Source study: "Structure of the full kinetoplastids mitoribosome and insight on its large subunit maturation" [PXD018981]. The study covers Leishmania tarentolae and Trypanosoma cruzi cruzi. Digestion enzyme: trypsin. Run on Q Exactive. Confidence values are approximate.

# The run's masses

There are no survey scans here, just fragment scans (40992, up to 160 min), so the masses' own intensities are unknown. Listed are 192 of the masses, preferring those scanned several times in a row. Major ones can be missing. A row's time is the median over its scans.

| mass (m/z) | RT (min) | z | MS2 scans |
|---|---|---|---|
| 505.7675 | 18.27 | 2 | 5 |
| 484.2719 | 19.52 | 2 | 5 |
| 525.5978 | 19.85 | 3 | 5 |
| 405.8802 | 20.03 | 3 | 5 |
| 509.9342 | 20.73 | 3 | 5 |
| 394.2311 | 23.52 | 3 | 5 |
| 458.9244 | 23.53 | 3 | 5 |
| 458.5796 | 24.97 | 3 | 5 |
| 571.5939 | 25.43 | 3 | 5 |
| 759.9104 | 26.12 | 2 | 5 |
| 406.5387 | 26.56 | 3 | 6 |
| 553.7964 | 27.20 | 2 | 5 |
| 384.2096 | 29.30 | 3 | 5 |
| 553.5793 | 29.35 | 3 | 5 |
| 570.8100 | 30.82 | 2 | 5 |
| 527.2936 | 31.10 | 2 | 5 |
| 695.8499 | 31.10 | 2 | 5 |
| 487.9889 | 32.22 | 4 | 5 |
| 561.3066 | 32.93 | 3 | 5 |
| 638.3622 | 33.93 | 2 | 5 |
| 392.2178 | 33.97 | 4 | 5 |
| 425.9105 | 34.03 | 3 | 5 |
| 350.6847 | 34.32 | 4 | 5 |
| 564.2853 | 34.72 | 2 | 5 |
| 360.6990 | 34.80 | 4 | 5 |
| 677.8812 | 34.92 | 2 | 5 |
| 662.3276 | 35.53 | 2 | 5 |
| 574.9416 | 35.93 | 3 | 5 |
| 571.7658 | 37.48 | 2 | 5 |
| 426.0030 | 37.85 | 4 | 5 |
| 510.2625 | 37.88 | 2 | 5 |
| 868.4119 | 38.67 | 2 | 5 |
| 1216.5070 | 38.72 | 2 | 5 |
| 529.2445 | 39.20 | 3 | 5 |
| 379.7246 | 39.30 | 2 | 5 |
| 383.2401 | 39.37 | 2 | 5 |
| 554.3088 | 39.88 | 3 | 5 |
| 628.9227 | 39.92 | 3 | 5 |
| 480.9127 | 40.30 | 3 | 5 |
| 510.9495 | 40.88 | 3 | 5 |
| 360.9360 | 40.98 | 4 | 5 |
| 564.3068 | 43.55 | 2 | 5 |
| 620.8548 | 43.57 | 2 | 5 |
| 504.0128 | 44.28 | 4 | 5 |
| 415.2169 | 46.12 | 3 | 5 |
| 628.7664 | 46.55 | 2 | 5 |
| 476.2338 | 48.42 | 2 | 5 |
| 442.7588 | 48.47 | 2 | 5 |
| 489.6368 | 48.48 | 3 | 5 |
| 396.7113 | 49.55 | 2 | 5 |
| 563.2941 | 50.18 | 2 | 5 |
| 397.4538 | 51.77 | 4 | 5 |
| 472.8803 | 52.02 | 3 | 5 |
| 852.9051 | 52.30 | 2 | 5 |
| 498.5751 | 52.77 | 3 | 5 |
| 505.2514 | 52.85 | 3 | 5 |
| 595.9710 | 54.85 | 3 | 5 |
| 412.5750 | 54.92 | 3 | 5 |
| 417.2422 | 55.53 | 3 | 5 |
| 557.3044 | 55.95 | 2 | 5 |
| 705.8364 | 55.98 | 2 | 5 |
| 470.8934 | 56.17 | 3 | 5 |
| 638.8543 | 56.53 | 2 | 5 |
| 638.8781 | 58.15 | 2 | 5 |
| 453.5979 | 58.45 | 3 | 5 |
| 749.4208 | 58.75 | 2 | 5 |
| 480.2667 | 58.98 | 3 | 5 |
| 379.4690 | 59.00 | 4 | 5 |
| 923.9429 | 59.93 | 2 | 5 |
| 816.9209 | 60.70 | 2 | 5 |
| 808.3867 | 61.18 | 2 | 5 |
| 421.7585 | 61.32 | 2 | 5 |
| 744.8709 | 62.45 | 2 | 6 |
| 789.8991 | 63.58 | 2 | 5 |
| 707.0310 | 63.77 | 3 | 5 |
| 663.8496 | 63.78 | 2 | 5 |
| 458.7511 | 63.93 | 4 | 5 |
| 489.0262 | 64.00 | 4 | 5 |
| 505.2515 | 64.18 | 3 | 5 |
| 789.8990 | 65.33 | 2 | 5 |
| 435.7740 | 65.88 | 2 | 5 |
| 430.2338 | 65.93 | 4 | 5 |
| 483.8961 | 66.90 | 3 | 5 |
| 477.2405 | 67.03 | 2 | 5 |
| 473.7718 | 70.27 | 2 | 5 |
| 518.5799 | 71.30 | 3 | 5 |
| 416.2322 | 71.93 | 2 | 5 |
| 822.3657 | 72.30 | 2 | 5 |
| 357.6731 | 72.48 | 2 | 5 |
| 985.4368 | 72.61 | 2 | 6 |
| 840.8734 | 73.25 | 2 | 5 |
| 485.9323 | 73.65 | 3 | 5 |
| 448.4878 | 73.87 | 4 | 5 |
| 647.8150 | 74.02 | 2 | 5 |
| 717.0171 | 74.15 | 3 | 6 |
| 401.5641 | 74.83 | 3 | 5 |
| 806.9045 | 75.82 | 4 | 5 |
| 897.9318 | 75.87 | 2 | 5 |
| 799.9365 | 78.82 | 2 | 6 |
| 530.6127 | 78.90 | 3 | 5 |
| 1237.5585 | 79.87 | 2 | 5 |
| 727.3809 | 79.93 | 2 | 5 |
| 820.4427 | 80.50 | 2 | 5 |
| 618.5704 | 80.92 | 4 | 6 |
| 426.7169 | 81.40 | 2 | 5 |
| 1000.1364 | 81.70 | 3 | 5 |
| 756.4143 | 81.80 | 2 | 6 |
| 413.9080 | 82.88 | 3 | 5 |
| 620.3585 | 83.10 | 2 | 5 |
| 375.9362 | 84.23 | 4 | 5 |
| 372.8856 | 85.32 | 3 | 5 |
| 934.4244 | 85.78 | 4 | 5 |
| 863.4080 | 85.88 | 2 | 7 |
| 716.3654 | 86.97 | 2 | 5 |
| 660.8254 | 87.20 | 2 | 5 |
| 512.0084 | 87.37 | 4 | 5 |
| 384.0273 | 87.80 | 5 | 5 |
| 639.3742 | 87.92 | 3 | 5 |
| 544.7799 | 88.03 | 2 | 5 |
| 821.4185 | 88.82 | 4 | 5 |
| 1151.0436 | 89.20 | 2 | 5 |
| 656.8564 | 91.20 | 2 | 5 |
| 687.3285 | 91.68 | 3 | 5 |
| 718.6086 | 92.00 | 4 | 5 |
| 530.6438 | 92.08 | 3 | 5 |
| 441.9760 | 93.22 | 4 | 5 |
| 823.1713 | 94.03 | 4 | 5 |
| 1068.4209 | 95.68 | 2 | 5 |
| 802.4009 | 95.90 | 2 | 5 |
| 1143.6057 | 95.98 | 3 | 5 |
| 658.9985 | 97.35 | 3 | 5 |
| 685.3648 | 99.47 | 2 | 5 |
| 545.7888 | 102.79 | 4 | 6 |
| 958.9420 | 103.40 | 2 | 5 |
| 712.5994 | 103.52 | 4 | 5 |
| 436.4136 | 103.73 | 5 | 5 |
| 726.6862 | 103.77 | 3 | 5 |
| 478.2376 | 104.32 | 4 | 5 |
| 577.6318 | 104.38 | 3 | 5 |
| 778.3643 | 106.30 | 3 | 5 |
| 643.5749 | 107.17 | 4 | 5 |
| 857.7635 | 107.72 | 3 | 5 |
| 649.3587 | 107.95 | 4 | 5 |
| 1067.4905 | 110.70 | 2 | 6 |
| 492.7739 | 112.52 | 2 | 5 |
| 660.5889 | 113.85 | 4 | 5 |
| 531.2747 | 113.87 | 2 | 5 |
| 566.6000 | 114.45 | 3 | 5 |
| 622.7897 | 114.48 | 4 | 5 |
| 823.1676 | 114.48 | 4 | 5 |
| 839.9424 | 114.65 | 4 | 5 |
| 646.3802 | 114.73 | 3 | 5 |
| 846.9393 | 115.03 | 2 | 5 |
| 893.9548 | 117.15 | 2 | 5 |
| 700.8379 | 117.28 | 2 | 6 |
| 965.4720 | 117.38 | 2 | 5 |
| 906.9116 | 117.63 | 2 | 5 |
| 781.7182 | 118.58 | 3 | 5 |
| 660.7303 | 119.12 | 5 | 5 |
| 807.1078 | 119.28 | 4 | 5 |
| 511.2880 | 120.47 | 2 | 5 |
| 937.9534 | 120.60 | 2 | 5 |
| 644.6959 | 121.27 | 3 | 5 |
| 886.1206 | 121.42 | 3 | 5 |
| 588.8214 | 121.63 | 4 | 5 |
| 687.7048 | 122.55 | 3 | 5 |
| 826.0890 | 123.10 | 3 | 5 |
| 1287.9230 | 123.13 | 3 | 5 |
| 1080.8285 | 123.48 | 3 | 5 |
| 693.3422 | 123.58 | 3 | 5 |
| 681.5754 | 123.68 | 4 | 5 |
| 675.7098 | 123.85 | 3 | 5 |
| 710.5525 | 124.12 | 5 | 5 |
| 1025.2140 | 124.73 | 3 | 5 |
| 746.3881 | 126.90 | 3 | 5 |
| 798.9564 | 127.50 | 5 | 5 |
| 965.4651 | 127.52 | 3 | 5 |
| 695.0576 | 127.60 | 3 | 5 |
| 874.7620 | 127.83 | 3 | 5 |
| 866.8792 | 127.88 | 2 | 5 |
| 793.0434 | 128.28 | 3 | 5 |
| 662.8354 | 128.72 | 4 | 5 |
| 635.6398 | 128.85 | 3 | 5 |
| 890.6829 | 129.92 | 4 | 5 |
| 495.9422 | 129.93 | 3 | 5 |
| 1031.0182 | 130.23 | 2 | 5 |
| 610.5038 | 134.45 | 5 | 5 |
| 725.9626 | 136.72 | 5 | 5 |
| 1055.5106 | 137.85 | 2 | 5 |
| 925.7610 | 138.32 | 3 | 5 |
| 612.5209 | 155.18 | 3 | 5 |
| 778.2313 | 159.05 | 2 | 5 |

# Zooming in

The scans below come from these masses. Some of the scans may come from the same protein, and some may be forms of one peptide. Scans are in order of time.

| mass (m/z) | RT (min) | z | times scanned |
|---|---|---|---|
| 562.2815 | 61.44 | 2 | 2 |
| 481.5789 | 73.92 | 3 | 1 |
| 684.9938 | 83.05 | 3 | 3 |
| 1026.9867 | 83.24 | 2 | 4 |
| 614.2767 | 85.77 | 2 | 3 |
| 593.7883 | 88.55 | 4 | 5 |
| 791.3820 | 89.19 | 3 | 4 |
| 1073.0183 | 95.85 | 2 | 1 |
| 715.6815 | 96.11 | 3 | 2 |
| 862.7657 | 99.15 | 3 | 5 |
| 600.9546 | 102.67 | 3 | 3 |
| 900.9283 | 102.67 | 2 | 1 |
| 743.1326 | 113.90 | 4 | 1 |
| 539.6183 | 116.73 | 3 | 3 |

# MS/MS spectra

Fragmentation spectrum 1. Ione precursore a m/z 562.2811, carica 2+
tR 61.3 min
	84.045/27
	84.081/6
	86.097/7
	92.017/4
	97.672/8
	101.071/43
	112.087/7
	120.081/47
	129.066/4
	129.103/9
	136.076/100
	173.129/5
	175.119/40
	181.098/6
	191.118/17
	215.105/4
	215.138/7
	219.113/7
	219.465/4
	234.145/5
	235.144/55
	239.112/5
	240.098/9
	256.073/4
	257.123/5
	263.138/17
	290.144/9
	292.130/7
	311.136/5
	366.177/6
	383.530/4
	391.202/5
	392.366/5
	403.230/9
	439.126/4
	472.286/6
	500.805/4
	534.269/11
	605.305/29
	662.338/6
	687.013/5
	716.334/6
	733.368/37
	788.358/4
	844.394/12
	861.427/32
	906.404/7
First choice: VYQQAMLDR [99%]
Labelled peaks: 84.045 imm Q-NH3, 86.097 imm L/I, 101.071 imm Q, 112.087 imm R-NH3, 136.076 imm Y, 175.119 y1, 235.144 a2, 257.123 internal QQ, 263.138 b2, 290.144 y2, 292.130 internal YQ, 391.202 b3, 403.230 y3, 534.269 y4, 605.305 y5, 716.334 y6-NH3, 733.368 y6, 844.394 y7-NH3, 861.427 y7

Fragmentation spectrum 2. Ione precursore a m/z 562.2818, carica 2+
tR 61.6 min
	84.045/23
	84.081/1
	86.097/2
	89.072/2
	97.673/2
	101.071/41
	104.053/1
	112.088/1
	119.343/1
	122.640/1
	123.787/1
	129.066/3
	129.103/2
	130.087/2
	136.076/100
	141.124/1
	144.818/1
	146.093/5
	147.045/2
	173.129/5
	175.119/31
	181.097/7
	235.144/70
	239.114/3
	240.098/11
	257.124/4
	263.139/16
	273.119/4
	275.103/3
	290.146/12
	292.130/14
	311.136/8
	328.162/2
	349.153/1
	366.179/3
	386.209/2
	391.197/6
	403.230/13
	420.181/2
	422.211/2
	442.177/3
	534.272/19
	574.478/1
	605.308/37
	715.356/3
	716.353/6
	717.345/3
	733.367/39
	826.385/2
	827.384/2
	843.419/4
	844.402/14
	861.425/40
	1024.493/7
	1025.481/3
Same precursor as scan 1 and at about the same time. Recurring here: that scan's b3, y1, y2, y3, y4, y5, y6 and y7.
First choice: VYQQAMLDR [99%]
Labelled peaks: 84.045 imm Q-NH3, 86.097 imm L/I, 101.071 imm Q, 104.053 imm M, 112.088 imm R-NH3, 136.076 imm Y, 175.119 y1, 235.144 a2, 257.124 internal QQ, 263.139 b2, 273.119 y2-NH3, 290.146 y2, 292.130 internal YQ, 328.162 internal QQA, 391.197 b3, 403.230 y3, 422.211 y7-H2O(2+), 534.272 y4, 605.308 y5, 715.356 y6-H2O, 733.367 y6, 843.419 y7-H2O, 844.402 y7-NH3, 861.425 y7, 1024.493 y8

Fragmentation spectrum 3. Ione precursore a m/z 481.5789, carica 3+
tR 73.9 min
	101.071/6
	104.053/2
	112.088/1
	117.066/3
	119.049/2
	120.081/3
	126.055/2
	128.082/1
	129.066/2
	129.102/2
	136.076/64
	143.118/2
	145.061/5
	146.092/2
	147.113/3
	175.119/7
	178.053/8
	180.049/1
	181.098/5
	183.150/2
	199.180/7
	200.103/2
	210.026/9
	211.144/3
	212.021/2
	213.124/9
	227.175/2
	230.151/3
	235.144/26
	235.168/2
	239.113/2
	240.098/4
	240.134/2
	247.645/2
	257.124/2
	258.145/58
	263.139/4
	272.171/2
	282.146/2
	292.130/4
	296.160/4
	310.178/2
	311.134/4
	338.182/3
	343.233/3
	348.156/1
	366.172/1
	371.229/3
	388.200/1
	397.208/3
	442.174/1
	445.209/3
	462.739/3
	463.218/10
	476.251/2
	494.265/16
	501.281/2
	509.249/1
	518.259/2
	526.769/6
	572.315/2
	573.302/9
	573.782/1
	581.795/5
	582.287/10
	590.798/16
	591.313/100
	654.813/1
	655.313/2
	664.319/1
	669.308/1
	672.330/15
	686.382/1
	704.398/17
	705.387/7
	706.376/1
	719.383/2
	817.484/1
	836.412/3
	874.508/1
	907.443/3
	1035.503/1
First choice: VYQQAMLDRYR [99%]
Labelled peaks: 101.071 imm Q, 104.053 imm M, 112.088 imm R-NH3, 136.076 imm Y, 175.119 y1, 235.144 a2, 247.645 y3(2+), 263.139 b2, 338.182 y2, 462.739 y7(2+), 518.259 y8-NH3(2+), 526.769 y8(2+), 581.795 y9-H2O(2+), 582.287 y9-NH3(2+), 590.798 y9(2+), 672.330 y10(2+), 836.412 y6-NH3, 907.443 y7-NH3, 1035.503 y8-NH3
Looks chimeric with: SGLLPPSYK, charge 2, m/z 481.27; its peaks: 145.061 b2, 147.113 y1, 258.145 b3, 310.178 y2, 371.229 b4, 397.208 y3, 591.313 y5, 704.398 y6, 817.484 y7, 874.508 y8

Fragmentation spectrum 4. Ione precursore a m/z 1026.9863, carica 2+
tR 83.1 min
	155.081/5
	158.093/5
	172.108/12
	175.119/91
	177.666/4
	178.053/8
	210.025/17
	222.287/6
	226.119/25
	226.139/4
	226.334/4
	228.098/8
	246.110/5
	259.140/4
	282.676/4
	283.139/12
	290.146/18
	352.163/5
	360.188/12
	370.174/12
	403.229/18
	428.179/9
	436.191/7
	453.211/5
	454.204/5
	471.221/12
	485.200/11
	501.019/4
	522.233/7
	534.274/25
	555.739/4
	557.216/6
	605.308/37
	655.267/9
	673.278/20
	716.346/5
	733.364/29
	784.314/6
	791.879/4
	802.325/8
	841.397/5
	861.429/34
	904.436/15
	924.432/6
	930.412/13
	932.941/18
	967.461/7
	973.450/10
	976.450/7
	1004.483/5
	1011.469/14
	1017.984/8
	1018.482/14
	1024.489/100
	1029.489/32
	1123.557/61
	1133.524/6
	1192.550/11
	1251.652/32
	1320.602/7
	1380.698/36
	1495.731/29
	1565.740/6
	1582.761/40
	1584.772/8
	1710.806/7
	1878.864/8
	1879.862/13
Relative to scan 2, the neutral mass is about 929.41 Da heavier. Recurring here: that scan's y1, y2, y3, y4, y5, y6, y7 and y8. Shifted by that mass: scan 2's b2 to 1192.550 (b11 here), b3 to 1320.602 (b12 here).
First choice: TSGPQSDEKVYQQAMLDR [99%]
Labelled peaks: 155.081 internal GP, 158.093 y1-NH3, 175.119 y1, 226.119 internal PQ, 228.098 b3-H2O, 246.110 b3, 283.139 internal GPQ, 290.146 y2, 370.174 internal SGPQ, 403.229 y3, 428.179 internal PQSD, 453.211 b5-H2O, 471.221 b5, 534.274 y4, 605.308 y5, 655.267 b7-H2O, 673.278 b7, 716.346 y6-NH3, 733.364 y6, 784.314 b8-H2O, 791.879 y13(2+), 802.325 b8, 861.429 y7, 904.436 y15(2+), 924.432 y16-NH3(2+), 930.412 b9, 932.941 y16(2+), 967.461 y17-H2O(2+), 976.450 y17(2+), 1011.469 b10-H2O, 1017.984 parent-H2O(2+), 1018.482 parent-NH3(2+), 1024.489 y8, 1029.489 b10, 1123.557 y9, 1192.550 b11, 1251.652 y10, 1320.602 b12, 1380.698 y11, 1495.731 y12, 1565.740 y13-NH3, 1582.761 y13, 1710.806 y14, 1878.864 b17, 1879.862 b17 13C

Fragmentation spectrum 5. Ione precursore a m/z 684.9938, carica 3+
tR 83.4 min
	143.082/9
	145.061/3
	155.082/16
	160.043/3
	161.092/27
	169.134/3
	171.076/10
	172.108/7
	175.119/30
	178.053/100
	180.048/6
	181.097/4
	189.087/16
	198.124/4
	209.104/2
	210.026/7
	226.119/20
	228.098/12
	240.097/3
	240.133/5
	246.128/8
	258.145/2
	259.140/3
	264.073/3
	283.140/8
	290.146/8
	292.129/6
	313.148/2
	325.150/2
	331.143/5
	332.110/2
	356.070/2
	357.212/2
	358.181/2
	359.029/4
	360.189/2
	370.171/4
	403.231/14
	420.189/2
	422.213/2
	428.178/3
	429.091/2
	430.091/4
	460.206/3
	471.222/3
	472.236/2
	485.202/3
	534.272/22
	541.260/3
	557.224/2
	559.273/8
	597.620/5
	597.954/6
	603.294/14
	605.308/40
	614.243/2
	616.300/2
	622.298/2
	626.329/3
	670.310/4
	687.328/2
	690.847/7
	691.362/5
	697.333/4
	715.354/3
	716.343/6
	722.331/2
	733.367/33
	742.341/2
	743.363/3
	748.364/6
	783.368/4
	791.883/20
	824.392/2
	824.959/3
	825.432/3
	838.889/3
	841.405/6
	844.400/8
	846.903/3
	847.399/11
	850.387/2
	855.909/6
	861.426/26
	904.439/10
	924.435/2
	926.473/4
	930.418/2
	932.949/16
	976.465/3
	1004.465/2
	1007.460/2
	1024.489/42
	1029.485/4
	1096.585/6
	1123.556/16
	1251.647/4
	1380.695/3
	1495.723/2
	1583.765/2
The same neutral mass as scan 4, in a different charge state and at about the same time. Shared peaks include that scan's y9, y10, y11, y12, y13(2+), y15(2+), y16(2+) and y17(2+).
First choice: TSGPQSDEKVYQQAMLDR [99%]
Labelled peaks: 145.061 internal SG, 155.082 internal GP, 161.092 a2, 171.076 b2-H2O, 175.119 y1, 189.087 b2, 198.124 internal PQ-CO, 226.119 internal PQ, 228.098 b3-H2O, 240.133 internal EK-H2O, 258.145 internal EK, 283.140 internal GPQ, 290.146 y2, 292.129 internal YQ, 313.148 internal PQS, 325.150 b4-H2O, 331.143 internal QAM, 332.110 internal SDE, 357.212 internal EKV, 358.181 y6-H2O(2+), 370.171 internal SGPQ, 403.231 y3, 420.189 internal YQQ, 422.213 y7-H2O(2+), 428.178 internal PQSD, 460.206 internal SDEK, 471.222 b5, 534.272 y4, 557.224 internal PQSDE, 603.294 y15(3+), 605.308 y5, 622.298 y16(3+), 626.329 y10(2+), 690.847 y11(2+), 715.354 y6-H2O, 716.343 y6-NH3, 733.367 y6, 748.364 y12(2+), 783.368 y13-NH3(2+), 791.883 y13(2+), 844.400 y7-NH3, 846.903 y14-H2O(2+), 847.399 y14-NH3(2+), 855.909 y14(2+), 861.426 y7, 904.439 y15(2+), 924.435 y16-NH3(2+), 930.418 b9, 932.949 y16(2+), 976.465 y17(2+), 1007.460 y8-NH3, 1024.489 y8, 1029.485 b10, 1123.556 y9, 1251.647 y10, 1380.695 y11, 1495.723 y12

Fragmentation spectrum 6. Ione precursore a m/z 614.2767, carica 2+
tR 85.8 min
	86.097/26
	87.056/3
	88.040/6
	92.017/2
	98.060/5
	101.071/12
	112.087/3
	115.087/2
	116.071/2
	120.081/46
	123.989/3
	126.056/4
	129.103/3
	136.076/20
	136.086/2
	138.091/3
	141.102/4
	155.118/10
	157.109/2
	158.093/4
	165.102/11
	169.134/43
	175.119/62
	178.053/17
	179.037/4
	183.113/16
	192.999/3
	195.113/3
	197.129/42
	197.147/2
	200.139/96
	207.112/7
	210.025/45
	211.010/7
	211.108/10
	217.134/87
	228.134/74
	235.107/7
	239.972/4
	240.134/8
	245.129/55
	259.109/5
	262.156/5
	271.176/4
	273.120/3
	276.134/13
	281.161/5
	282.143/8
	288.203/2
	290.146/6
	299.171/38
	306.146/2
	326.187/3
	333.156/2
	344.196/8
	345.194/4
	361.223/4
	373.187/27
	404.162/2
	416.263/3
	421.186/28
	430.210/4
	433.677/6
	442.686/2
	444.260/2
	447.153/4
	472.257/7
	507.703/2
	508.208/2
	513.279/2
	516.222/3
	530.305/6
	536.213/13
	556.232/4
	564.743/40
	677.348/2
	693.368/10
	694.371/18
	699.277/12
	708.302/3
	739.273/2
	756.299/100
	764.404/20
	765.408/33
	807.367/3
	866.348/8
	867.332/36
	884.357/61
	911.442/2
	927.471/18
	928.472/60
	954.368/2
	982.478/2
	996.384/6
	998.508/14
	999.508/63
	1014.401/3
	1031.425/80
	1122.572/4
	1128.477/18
First choice: VPFQGYDMDR [99%]
Labelled peaks: 88.040 imm D, 101.071 imm Q, 112.087 imm R-NH3, 120.081 imm F, 136.076 imm Y, 157.109 y1-H2O, 158.093 y1-NH3, 169.134 a2, 175.119 y1, 197.129 b2, 217.134 internal PF-CO, 245.129 internal PF, 273.120 y2-NH3, 276.134 internal FQ, 290.146 y2, 326.187 b3-H2O, 333.156 internal FQG, 344.196 b3, 373.187 internal PFQ, 404.162 y3-NH3, 421.186 y3, 430.210 internal PFQG, 433.677 y7-H2O(2+), 442.686 y7(2+), 444.260 a4, 472.257 b4, 507.703 y8-NH3(2+), 508.208 y8-NH3(2+) 13C, 516.222 y8(2+), 536.213 y4, 556.232 y9-NH3(2+), 564.743 y9(2+), 699.277 y5, 708.302 internal PFQGYD, 739.273 y6-NH3, 756.299 y6, 807.367 b7, 866.348 y7-H2O, 867.332 y7-NH3, 884.357 y7, 1014.401 y8-NH3, 1031.425 y8, 1128.477 y9

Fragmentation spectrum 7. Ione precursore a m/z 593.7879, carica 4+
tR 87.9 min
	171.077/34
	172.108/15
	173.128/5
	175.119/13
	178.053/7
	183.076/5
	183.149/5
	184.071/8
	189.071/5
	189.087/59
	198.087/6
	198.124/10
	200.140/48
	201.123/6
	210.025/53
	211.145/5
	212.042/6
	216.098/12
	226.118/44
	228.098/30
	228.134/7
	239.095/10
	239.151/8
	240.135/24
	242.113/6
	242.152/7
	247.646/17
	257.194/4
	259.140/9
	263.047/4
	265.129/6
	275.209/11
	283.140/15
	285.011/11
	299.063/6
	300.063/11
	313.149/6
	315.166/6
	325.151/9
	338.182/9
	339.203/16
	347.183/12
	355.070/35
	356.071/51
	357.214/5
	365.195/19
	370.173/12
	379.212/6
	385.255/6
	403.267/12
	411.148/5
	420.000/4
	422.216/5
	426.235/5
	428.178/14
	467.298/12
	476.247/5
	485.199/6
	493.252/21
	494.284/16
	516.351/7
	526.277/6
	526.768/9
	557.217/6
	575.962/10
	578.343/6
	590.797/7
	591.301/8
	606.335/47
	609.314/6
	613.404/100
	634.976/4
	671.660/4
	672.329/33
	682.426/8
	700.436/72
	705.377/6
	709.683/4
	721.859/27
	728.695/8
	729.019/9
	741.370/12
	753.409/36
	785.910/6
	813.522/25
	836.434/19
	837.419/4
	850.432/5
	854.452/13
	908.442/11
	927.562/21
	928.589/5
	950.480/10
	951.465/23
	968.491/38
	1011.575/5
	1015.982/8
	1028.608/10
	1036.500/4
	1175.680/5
Relative to scan 5, this peptide measures about 319.16 Da heavier. Shared peaks include that scan's b2 and y1. Shifted by that mass, divided by the ion's charge: scan 5's y2 to 609.314 (y4 here), y10(2+) to 785.910 (y12(2+) here), y11(2+) to 850.432 (y13(2+) here), y13(2+) to 951.465 (y15(2+) here), y15(3+) to 709.683 (y17(3+) here).
First choice: TSGPQSDEKVYQQAMLDRYR [99%]
Labelled peaks: 171.077 b2-H2O, 175.119 y1, 189.087 b2, 228.098 b3-H2O, 242.113 internal SGP, 247.646 y3(2+), 283.140 internal GPQ, 313.149 internal PQS, 325.151 b4-H2O, 338.182 y2, 339.203 internal EKV-H2O, 357.214 internal EKV, 370.173 internal SGPQ, 428.178 internal PQSD, 494.284 y3, 526.768 y8(2+), 557.217 internal PQSDE, 590.797 y9(2+), 591.301 y4-H2O, 609.314 y4, 672.329 y10(2+), 709.683 y17(3+), 721.859 y11(2+), 728.695 y18(3+), 785.910 y12(2+), 850.432 y13(2+), 951.465 y15(2+)
Looks chimeric with: NIHGAIFTNLSPIQKK, charge 3, m/z 594.34; its peaks: 228.134 b2, 275.209 y2, 365.195 b3, 403.267 y3, 422.216 b4, 493.252 b5, 516.351 y4, 606.335 b6, 613.404 y5, 700.436 y6, 753.409 b7, 813.522 y7, 854.452 b8, 927.562 y8, 968.491 b9, 1028.608 y9, 1175.680 y10

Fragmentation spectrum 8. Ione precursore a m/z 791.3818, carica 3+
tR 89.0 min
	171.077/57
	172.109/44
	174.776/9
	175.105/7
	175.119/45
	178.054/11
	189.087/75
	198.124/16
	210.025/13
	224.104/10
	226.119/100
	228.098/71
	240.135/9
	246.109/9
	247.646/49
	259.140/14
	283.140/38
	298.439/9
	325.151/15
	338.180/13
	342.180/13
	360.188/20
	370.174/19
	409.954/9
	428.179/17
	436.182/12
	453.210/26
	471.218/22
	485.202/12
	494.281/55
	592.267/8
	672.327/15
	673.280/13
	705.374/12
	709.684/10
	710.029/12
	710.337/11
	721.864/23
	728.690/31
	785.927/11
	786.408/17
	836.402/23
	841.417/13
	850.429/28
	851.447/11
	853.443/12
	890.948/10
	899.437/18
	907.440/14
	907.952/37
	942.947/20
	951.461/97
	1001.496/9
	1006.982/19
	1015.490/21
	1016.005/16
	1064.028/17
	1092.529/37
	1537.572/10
Same neutral mass as scan 7, at another charge. Shared peaks include scan 7's y3(2+), y10(2+), y11(2+), y12(2+), y13(2+), y15(2+), y17(3+) and y18(3+).
First choice: TSGPQSDEKVYQQAMLDRYR [99%]
Labelled peaks: 171.077 b2-H2O, 175.119 y1, 189.087 b2, 198.124 internal PQ-CO, 226.119 internal PQ, 228.098 b3-H2O, 246.109 b3, 247.646 y3(2+), 283.140 internal GPQ, 325.151 b4-H2O, 338.180 y2, 370.174 internal SGPQ, 428.179 internal PQSD, 453.210 b5-H2O, 471.218 b5, 494.281 y3, 672.327 y10(2+), 673.280 b7, 705.374 y5-NH3, 709.684 y17(3+), 721.864 y11(2+), 728.690 y18(3+), 785.927 y12(2+), 836.402 y6-NH3, 841.417 y13-H2O(2+), 850.429 y13(2+), 853.443 y6, 899.437 y14-NH3(2+), 907.440 y7-NH3, 907.952 y14(2+), 942.947 y15-NH3(2+), 951.461 y15(2+), 1006.982 y16-NH3(2+), 1015.490 y16(2+), 1064.028 y17(2+), 1092.529 y18(2+)

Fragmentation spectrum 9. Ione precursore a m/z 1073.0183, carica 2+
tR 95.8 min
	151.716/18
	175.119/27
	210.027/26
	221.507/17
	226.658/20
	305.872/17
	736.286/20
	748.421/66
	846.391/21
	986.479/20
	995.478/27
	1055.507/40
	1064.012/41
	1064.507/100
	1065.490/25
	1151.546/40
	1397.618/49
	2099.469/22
First choice: TSRVPFQGYDMDRFAAQR [60%]
Labelled peaks: 175.119 y1, 748.421 y6, 1064.012 parent-H2O(2+), 1064.507 parent-NH3(2+), 1151.546 b10, 1397.618 b12

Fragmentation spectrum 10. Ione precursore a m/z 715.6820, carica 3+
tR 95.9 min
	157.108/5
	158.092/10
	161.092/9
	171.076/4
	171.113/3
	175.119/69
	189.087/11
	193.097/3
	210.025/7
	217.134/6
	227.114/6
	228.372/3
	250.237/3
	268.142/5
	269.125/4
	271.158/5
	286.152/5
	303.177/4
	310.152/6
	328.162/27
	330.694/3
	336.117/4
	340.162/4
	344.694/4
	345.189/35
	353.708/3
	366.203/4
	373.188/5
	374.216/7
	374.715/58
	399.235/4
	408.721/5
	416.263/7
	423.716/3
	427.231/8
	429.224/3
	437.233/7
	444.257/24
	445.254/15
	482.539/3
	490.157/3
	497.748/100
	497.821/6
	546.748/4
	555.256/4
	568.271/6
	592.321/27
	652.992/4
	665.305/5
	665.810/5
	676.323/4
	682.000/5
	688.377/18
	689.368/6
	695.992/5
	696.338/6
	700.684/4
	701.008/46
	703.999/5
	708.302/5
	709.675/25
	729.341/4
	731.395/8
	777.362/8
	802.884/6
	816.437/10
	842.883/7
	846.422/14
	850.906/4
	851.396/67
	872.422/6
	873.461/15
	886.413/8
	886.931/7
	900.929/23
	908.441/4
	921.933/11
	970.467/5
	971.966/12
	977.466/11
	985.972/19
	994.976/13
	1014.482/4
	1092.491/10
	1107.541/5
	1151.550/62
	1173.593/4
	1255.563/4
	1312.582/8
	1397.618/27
First choice: TSRVPFQGYDMDRFAAQR [99%]
Labelled peaks: 157.108 y1-H2O, 158.092 y1-NH3, 161.092 a2, 171.076 b2-H2O, 175.119 y1, 189.087 b2, 271.158 b5(2+), 286.152 y2-NH3, 303.177 y2, 328.162 b3-NH3, 336.117 internal GYD, 344.694 b6(2+), 345.189 b3, 366.203 y6-NH3(2+), 373.188 internal PFQ, 374.216 y3, 374.715 y6(2+), 408.721 b7(2+), 416.263 a4, 423.716 y7-NH3(2+), 427.231 b4-NH3, 437.233 b8(2+), 444.257 b4, 445.254 y4, 497.748 y8(2+), 546.748 y9-NH3(2+), 555.256 y9(2+), 592.321 y5, 652.992 y16(3+), 665.305 y11(2+), 665.810 y11(2+) 13C, 682.000 y17(3+), 688.377 b6, 708.302 internal PFQGYD, 709.675 parent-H2O(3+), 729.341 y12(2+), 731.395 y6-NH3, 777.362 b13(2+), 816.437 b7, 842.883 y14-NH3(2+), 846.422 y7-NH3, 850.906 b14(2+), 851.396 y14(2+), 873.461 b8, 886.413 b15(2+), 900.929 y15(2+), 921.933 b16(2+), 970.467 y16-NH3(2+), 977.466 y8-NH3, 985.972 b17(2+), 1092.491 y9-NH3, 1151.550 b10, 1255.563 y10-NH3, 1312.582 y11-NH3, 1397.618 b12

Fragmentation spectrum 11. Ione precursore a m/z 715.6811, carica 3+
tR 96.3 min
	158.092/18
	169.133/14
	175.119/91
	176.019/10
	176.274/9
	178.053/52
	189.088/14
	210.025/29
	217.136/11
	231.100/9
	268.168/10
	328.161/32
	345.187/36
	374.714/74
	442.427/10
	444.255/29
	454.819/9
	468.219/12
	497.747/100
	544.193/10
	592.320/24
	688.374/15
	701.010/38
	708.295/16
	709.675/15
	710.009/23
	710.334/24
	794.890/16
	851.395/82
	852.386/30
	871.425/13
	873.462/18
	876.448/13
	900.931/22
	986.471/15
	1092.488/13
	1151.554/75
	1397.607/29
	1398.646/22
Same precursor as scan 10 and at about the same time. The peaks in common include that scan's b10, b12, y1, y5, y6(2+), y8(2+), y14(2+) and y15(2+).
First choice: TSRVPFQGYDMDRFAAQR [99%]
Labelled peaks: 158.092 y1-NH3, 175.119 y1, 189.088 b2, 328.161 b3-NH3, 345.187 b3, 374.714 y6(2+), 444.255 b4, 497.747 y8(2+), 592.320 y5, 688.374 b6, 708.295 internal PFQGYD, 709.675 parent-H2O(3+), 710.009 parent-NH3(3+), 851.395 y14(2+), 873.462 b8, 900.931 y15(2+), 1092.488 y9-NH3, 1151.554 b10, 1397.607 b12

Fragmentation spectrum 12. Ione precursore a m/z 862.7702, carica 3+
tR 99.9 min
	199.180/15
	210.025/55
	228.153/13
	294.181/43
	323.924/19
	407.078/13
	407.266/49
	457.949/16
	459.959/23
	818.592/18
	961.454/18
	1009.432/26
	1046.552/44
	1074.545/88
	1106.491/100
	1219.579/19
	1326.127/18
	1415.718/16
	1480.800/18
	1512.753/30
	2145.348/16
First choice: EGRPHGAQQLPPVIPPSSMEEAMK [90%]
Labelled peaks: 294.181 internal PPV, 407.266 internal LPPV, 961.454 b9, 1009.432 y9, 1046.552 a10, 1074.545 b10, 1106.491 y10, 1219.579 y11, 1415.718 y13, 1480.800 b14, 1512.753 y14

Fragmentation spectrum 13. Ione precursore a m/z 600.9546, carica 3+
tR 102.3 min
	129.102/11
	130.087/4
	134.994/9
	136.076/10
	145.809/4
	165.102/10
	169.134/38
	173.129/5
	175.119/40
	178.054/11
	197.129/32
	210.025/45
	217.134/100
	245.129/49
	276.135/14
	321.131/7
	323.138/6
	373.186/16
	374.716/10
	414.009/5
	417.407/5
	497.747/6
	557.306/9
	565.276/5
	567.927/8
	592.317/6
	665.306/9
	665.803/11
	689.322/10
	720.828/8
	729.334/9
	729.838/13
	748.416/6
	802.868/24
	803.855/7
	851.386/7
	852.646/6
Compared with scan 11, the neutral mass is about 344.18 Da lighter. Shared peaks include scan 11's y1, y5, y6(2+), y8(2+) and y14(2+).
First choice: VPFQGYDMDRFAAQR [99%]
Labelled peaks: 136.076 imm Y, 169.134 a2, 175.119 y1, 197.129 b2, 373.186 internal PFQ, 374.716 y6(2+), 497.747 y8(2+), 592.317 y5, 665.306 y11(2+), 665.803 y11(2+) 13C, 720.828 y12-NH3(2+), 729.334 y12(2+), 729.838 y12(2+) 13C, 748.416 y6, 802.868 y13(2+), 851.386 y14(2+)

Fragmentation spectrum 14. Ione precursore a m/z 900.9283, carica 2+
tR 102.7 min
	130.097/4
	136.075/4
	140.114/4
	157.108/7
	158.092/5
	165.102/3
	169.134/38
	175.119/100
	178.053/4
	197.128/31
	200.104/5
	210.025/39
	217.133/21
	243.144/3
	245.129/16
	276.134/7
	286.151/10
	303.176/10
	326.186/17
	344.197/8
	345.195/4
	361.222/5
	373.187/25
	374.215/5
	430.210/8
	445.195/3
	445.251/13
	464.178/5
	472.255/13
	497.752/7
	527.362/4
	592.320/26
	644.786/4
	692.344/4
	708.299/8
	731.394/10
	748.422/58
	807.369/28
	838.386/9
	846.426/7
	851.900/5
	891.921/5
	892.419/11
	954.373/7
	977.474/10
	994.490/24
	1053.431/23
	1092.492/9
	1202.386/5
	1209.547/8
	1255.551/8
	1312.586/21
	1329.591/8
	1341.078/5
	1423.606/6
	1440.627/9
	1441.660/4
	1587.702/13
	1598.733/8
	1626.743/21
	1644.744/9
The same neutral mass as scan 13, in a different charge state and at about the same time. The peaks in common include that scan's b2, y1, y5, y6 and y8(2+).
First choice: VPFQGYDMDRFAAQR [99%]
Labelled peaks: 136.075 imm Y, 157.108 y1-H2O, 158.092 y1-NH3, 169.134 a2, 175.119 y1, 197.128 b2, 200.104 internal AQ, 217.133 internal PF-CO, 245.129 internal PF, 276.134 internal FQ, 286.151 y2-NH3, 303.176 y2, 326.186 b3-H2O, 344.197 b3, 373.187 internal PFQ, 374.215 y3, 430.210 internal PFQG, 445.251 y4, 464.178 internal QGYD, 472.255 b4, 497.752 y8(2+), 592.320 y5, 692.344 b6, 708.299 internal PFQGYD, 731.394 y6-NH3, 748.422 y6, 807.369 b7, 846.426 y7-NH3, 891.921 parent-H2O(2+), 892.419 parent-NH3(2+), 994.490 y8, 1053.431 b9, 1092.492 y9-NH3, 1209.547 b10, 1255.551 y10-NH3, 1312.586 y11-NH3, 1329.591 y11, 1440.627 y12-NH3, 1587.702 y13-NH3, 1598.733 a14, 1626.743 b14

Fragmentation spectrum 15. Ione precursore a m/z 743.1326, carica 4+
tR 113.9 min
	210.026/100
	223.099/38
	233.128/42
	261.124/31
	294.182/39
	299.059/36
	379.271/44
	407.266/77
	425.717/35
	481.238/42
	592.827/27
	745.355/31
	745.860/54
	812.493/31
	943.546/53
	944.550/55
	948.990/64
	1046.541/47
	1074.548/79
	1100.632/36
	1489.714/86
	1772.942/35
First choice: EGRPHGAQQLPPVIPPSSMEEAMKNLR [60%]
Labelled peaks: 294.182 internal PPV, 407.266 internal LPPV, 481.238 b9(2+), 745.355 y13(2+), 745.860 y13(2+) 13C, 1074.548 b10, 1489.714 y13

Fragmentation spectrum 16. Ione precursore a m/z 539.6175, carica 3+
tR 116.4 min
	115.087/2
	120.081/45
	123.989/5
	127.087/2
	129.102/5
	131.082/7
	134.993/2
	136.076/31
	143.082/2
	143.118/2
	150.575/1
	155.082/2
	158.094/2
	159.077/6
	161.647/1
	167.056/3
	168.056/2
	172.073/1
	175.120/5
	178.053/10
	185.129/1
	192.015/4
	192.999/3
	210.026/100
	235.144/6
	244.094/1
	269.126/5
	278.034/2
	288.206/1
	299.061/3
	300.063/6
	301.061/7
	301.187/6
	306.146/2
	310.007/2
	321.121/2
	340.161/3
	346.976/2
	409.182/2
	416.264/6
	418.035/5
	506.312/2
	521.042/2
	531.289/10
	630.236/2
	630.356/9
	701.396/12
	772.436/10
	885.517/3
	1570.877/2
First choice: SAFPGNASLAAVDQLR [99%]
Labelled peaks: 120.081 imm F, 131.082 a2, 158.094 y1-NH3, 159.077 b2, 175.120 y1, 269.126 internal PGN, 288.206 y2, 306.146 b3, 340.161 internal PGNA, 416.264 y3, 531.289 y4, 630.356 y5, 701.396 y6, 772.436 y7, 885.517 y8

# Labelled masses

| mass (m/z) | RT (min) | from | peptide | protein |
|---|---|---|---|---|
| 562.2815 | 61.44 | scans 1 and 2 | VYQQAMLDR | Uncharacterized protein (A0A640KKQ5) |
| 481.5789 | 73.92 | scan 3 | VYQQAMLDRYR | Uncharacterized protein (A0A640KKQ5) |
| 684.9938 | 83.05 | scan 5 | TSGPQSDEKVYQQAMLDR | Uncharacterized protein (A0A640KKQ5) |
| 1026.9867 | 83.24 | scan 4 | TSGPQSDEKVYQQAMLDR | Uncharacterized protein (A0A640KKQ5) |
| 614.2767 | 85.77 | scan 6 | VPFQGYDMDR | Uncharacterized protein (A0A640KKQ5) |
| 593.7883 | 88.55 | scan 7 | TSGPQSDEKVYQQAMLDRYR | Uncharacterized protein (A0A640KKQ5) |
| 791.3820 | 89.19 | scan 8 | TSGPQSDEKVYQQAMLDRYR | Uncharacterized protein (A0A640KKQ5) |
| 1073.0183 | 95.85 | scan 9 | TSRVPFQGYDMDRFAAQR (uncertain) | Uncharacterized protein (A0A640KKQ5), if the peptide is right |
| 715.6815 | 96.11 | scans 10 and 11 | TSRVPFQGYDMDRFAAQR | Uncharacterized protein (A0A640KKQ5) |
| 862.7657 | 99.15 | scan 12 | EGRPHGAQQLPPVIPPSSMEEAMK | Uncharacterized protein (A0A640KKQ5) |
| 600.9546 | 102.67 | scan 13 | VPFQGYDMDRFAAQR | Uncharacterized protein (A0A640KKQ5) |
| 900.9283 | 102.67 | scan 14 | VPFQGYDMDRFAAQR | Uncharacterized protein (A0A640KKQ5) |
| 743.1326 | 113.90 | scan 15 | EGRPHGAQQLPPVIPPSSMEEAMKNLR (uncertain) | Uncharacterized protein (A0A640KKQ5), if the peptide is right |
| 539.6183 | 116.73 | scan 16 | SAFPGNASLAAVDQLR | Uncharacterized protein (A0A640KKQ5) |

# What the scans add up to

- Scans 1, 2, 3, 4, 5, 6, 7, 8, 10, 11, 12, 13, 14 and 16: 9 peptides of Uncharacterized protein (LtaPh_2719700, A0A640KKQ5). These scans cover residues 218-253 and 322-363 of its 1249 residues. Scans 9 and 15 may belong here too.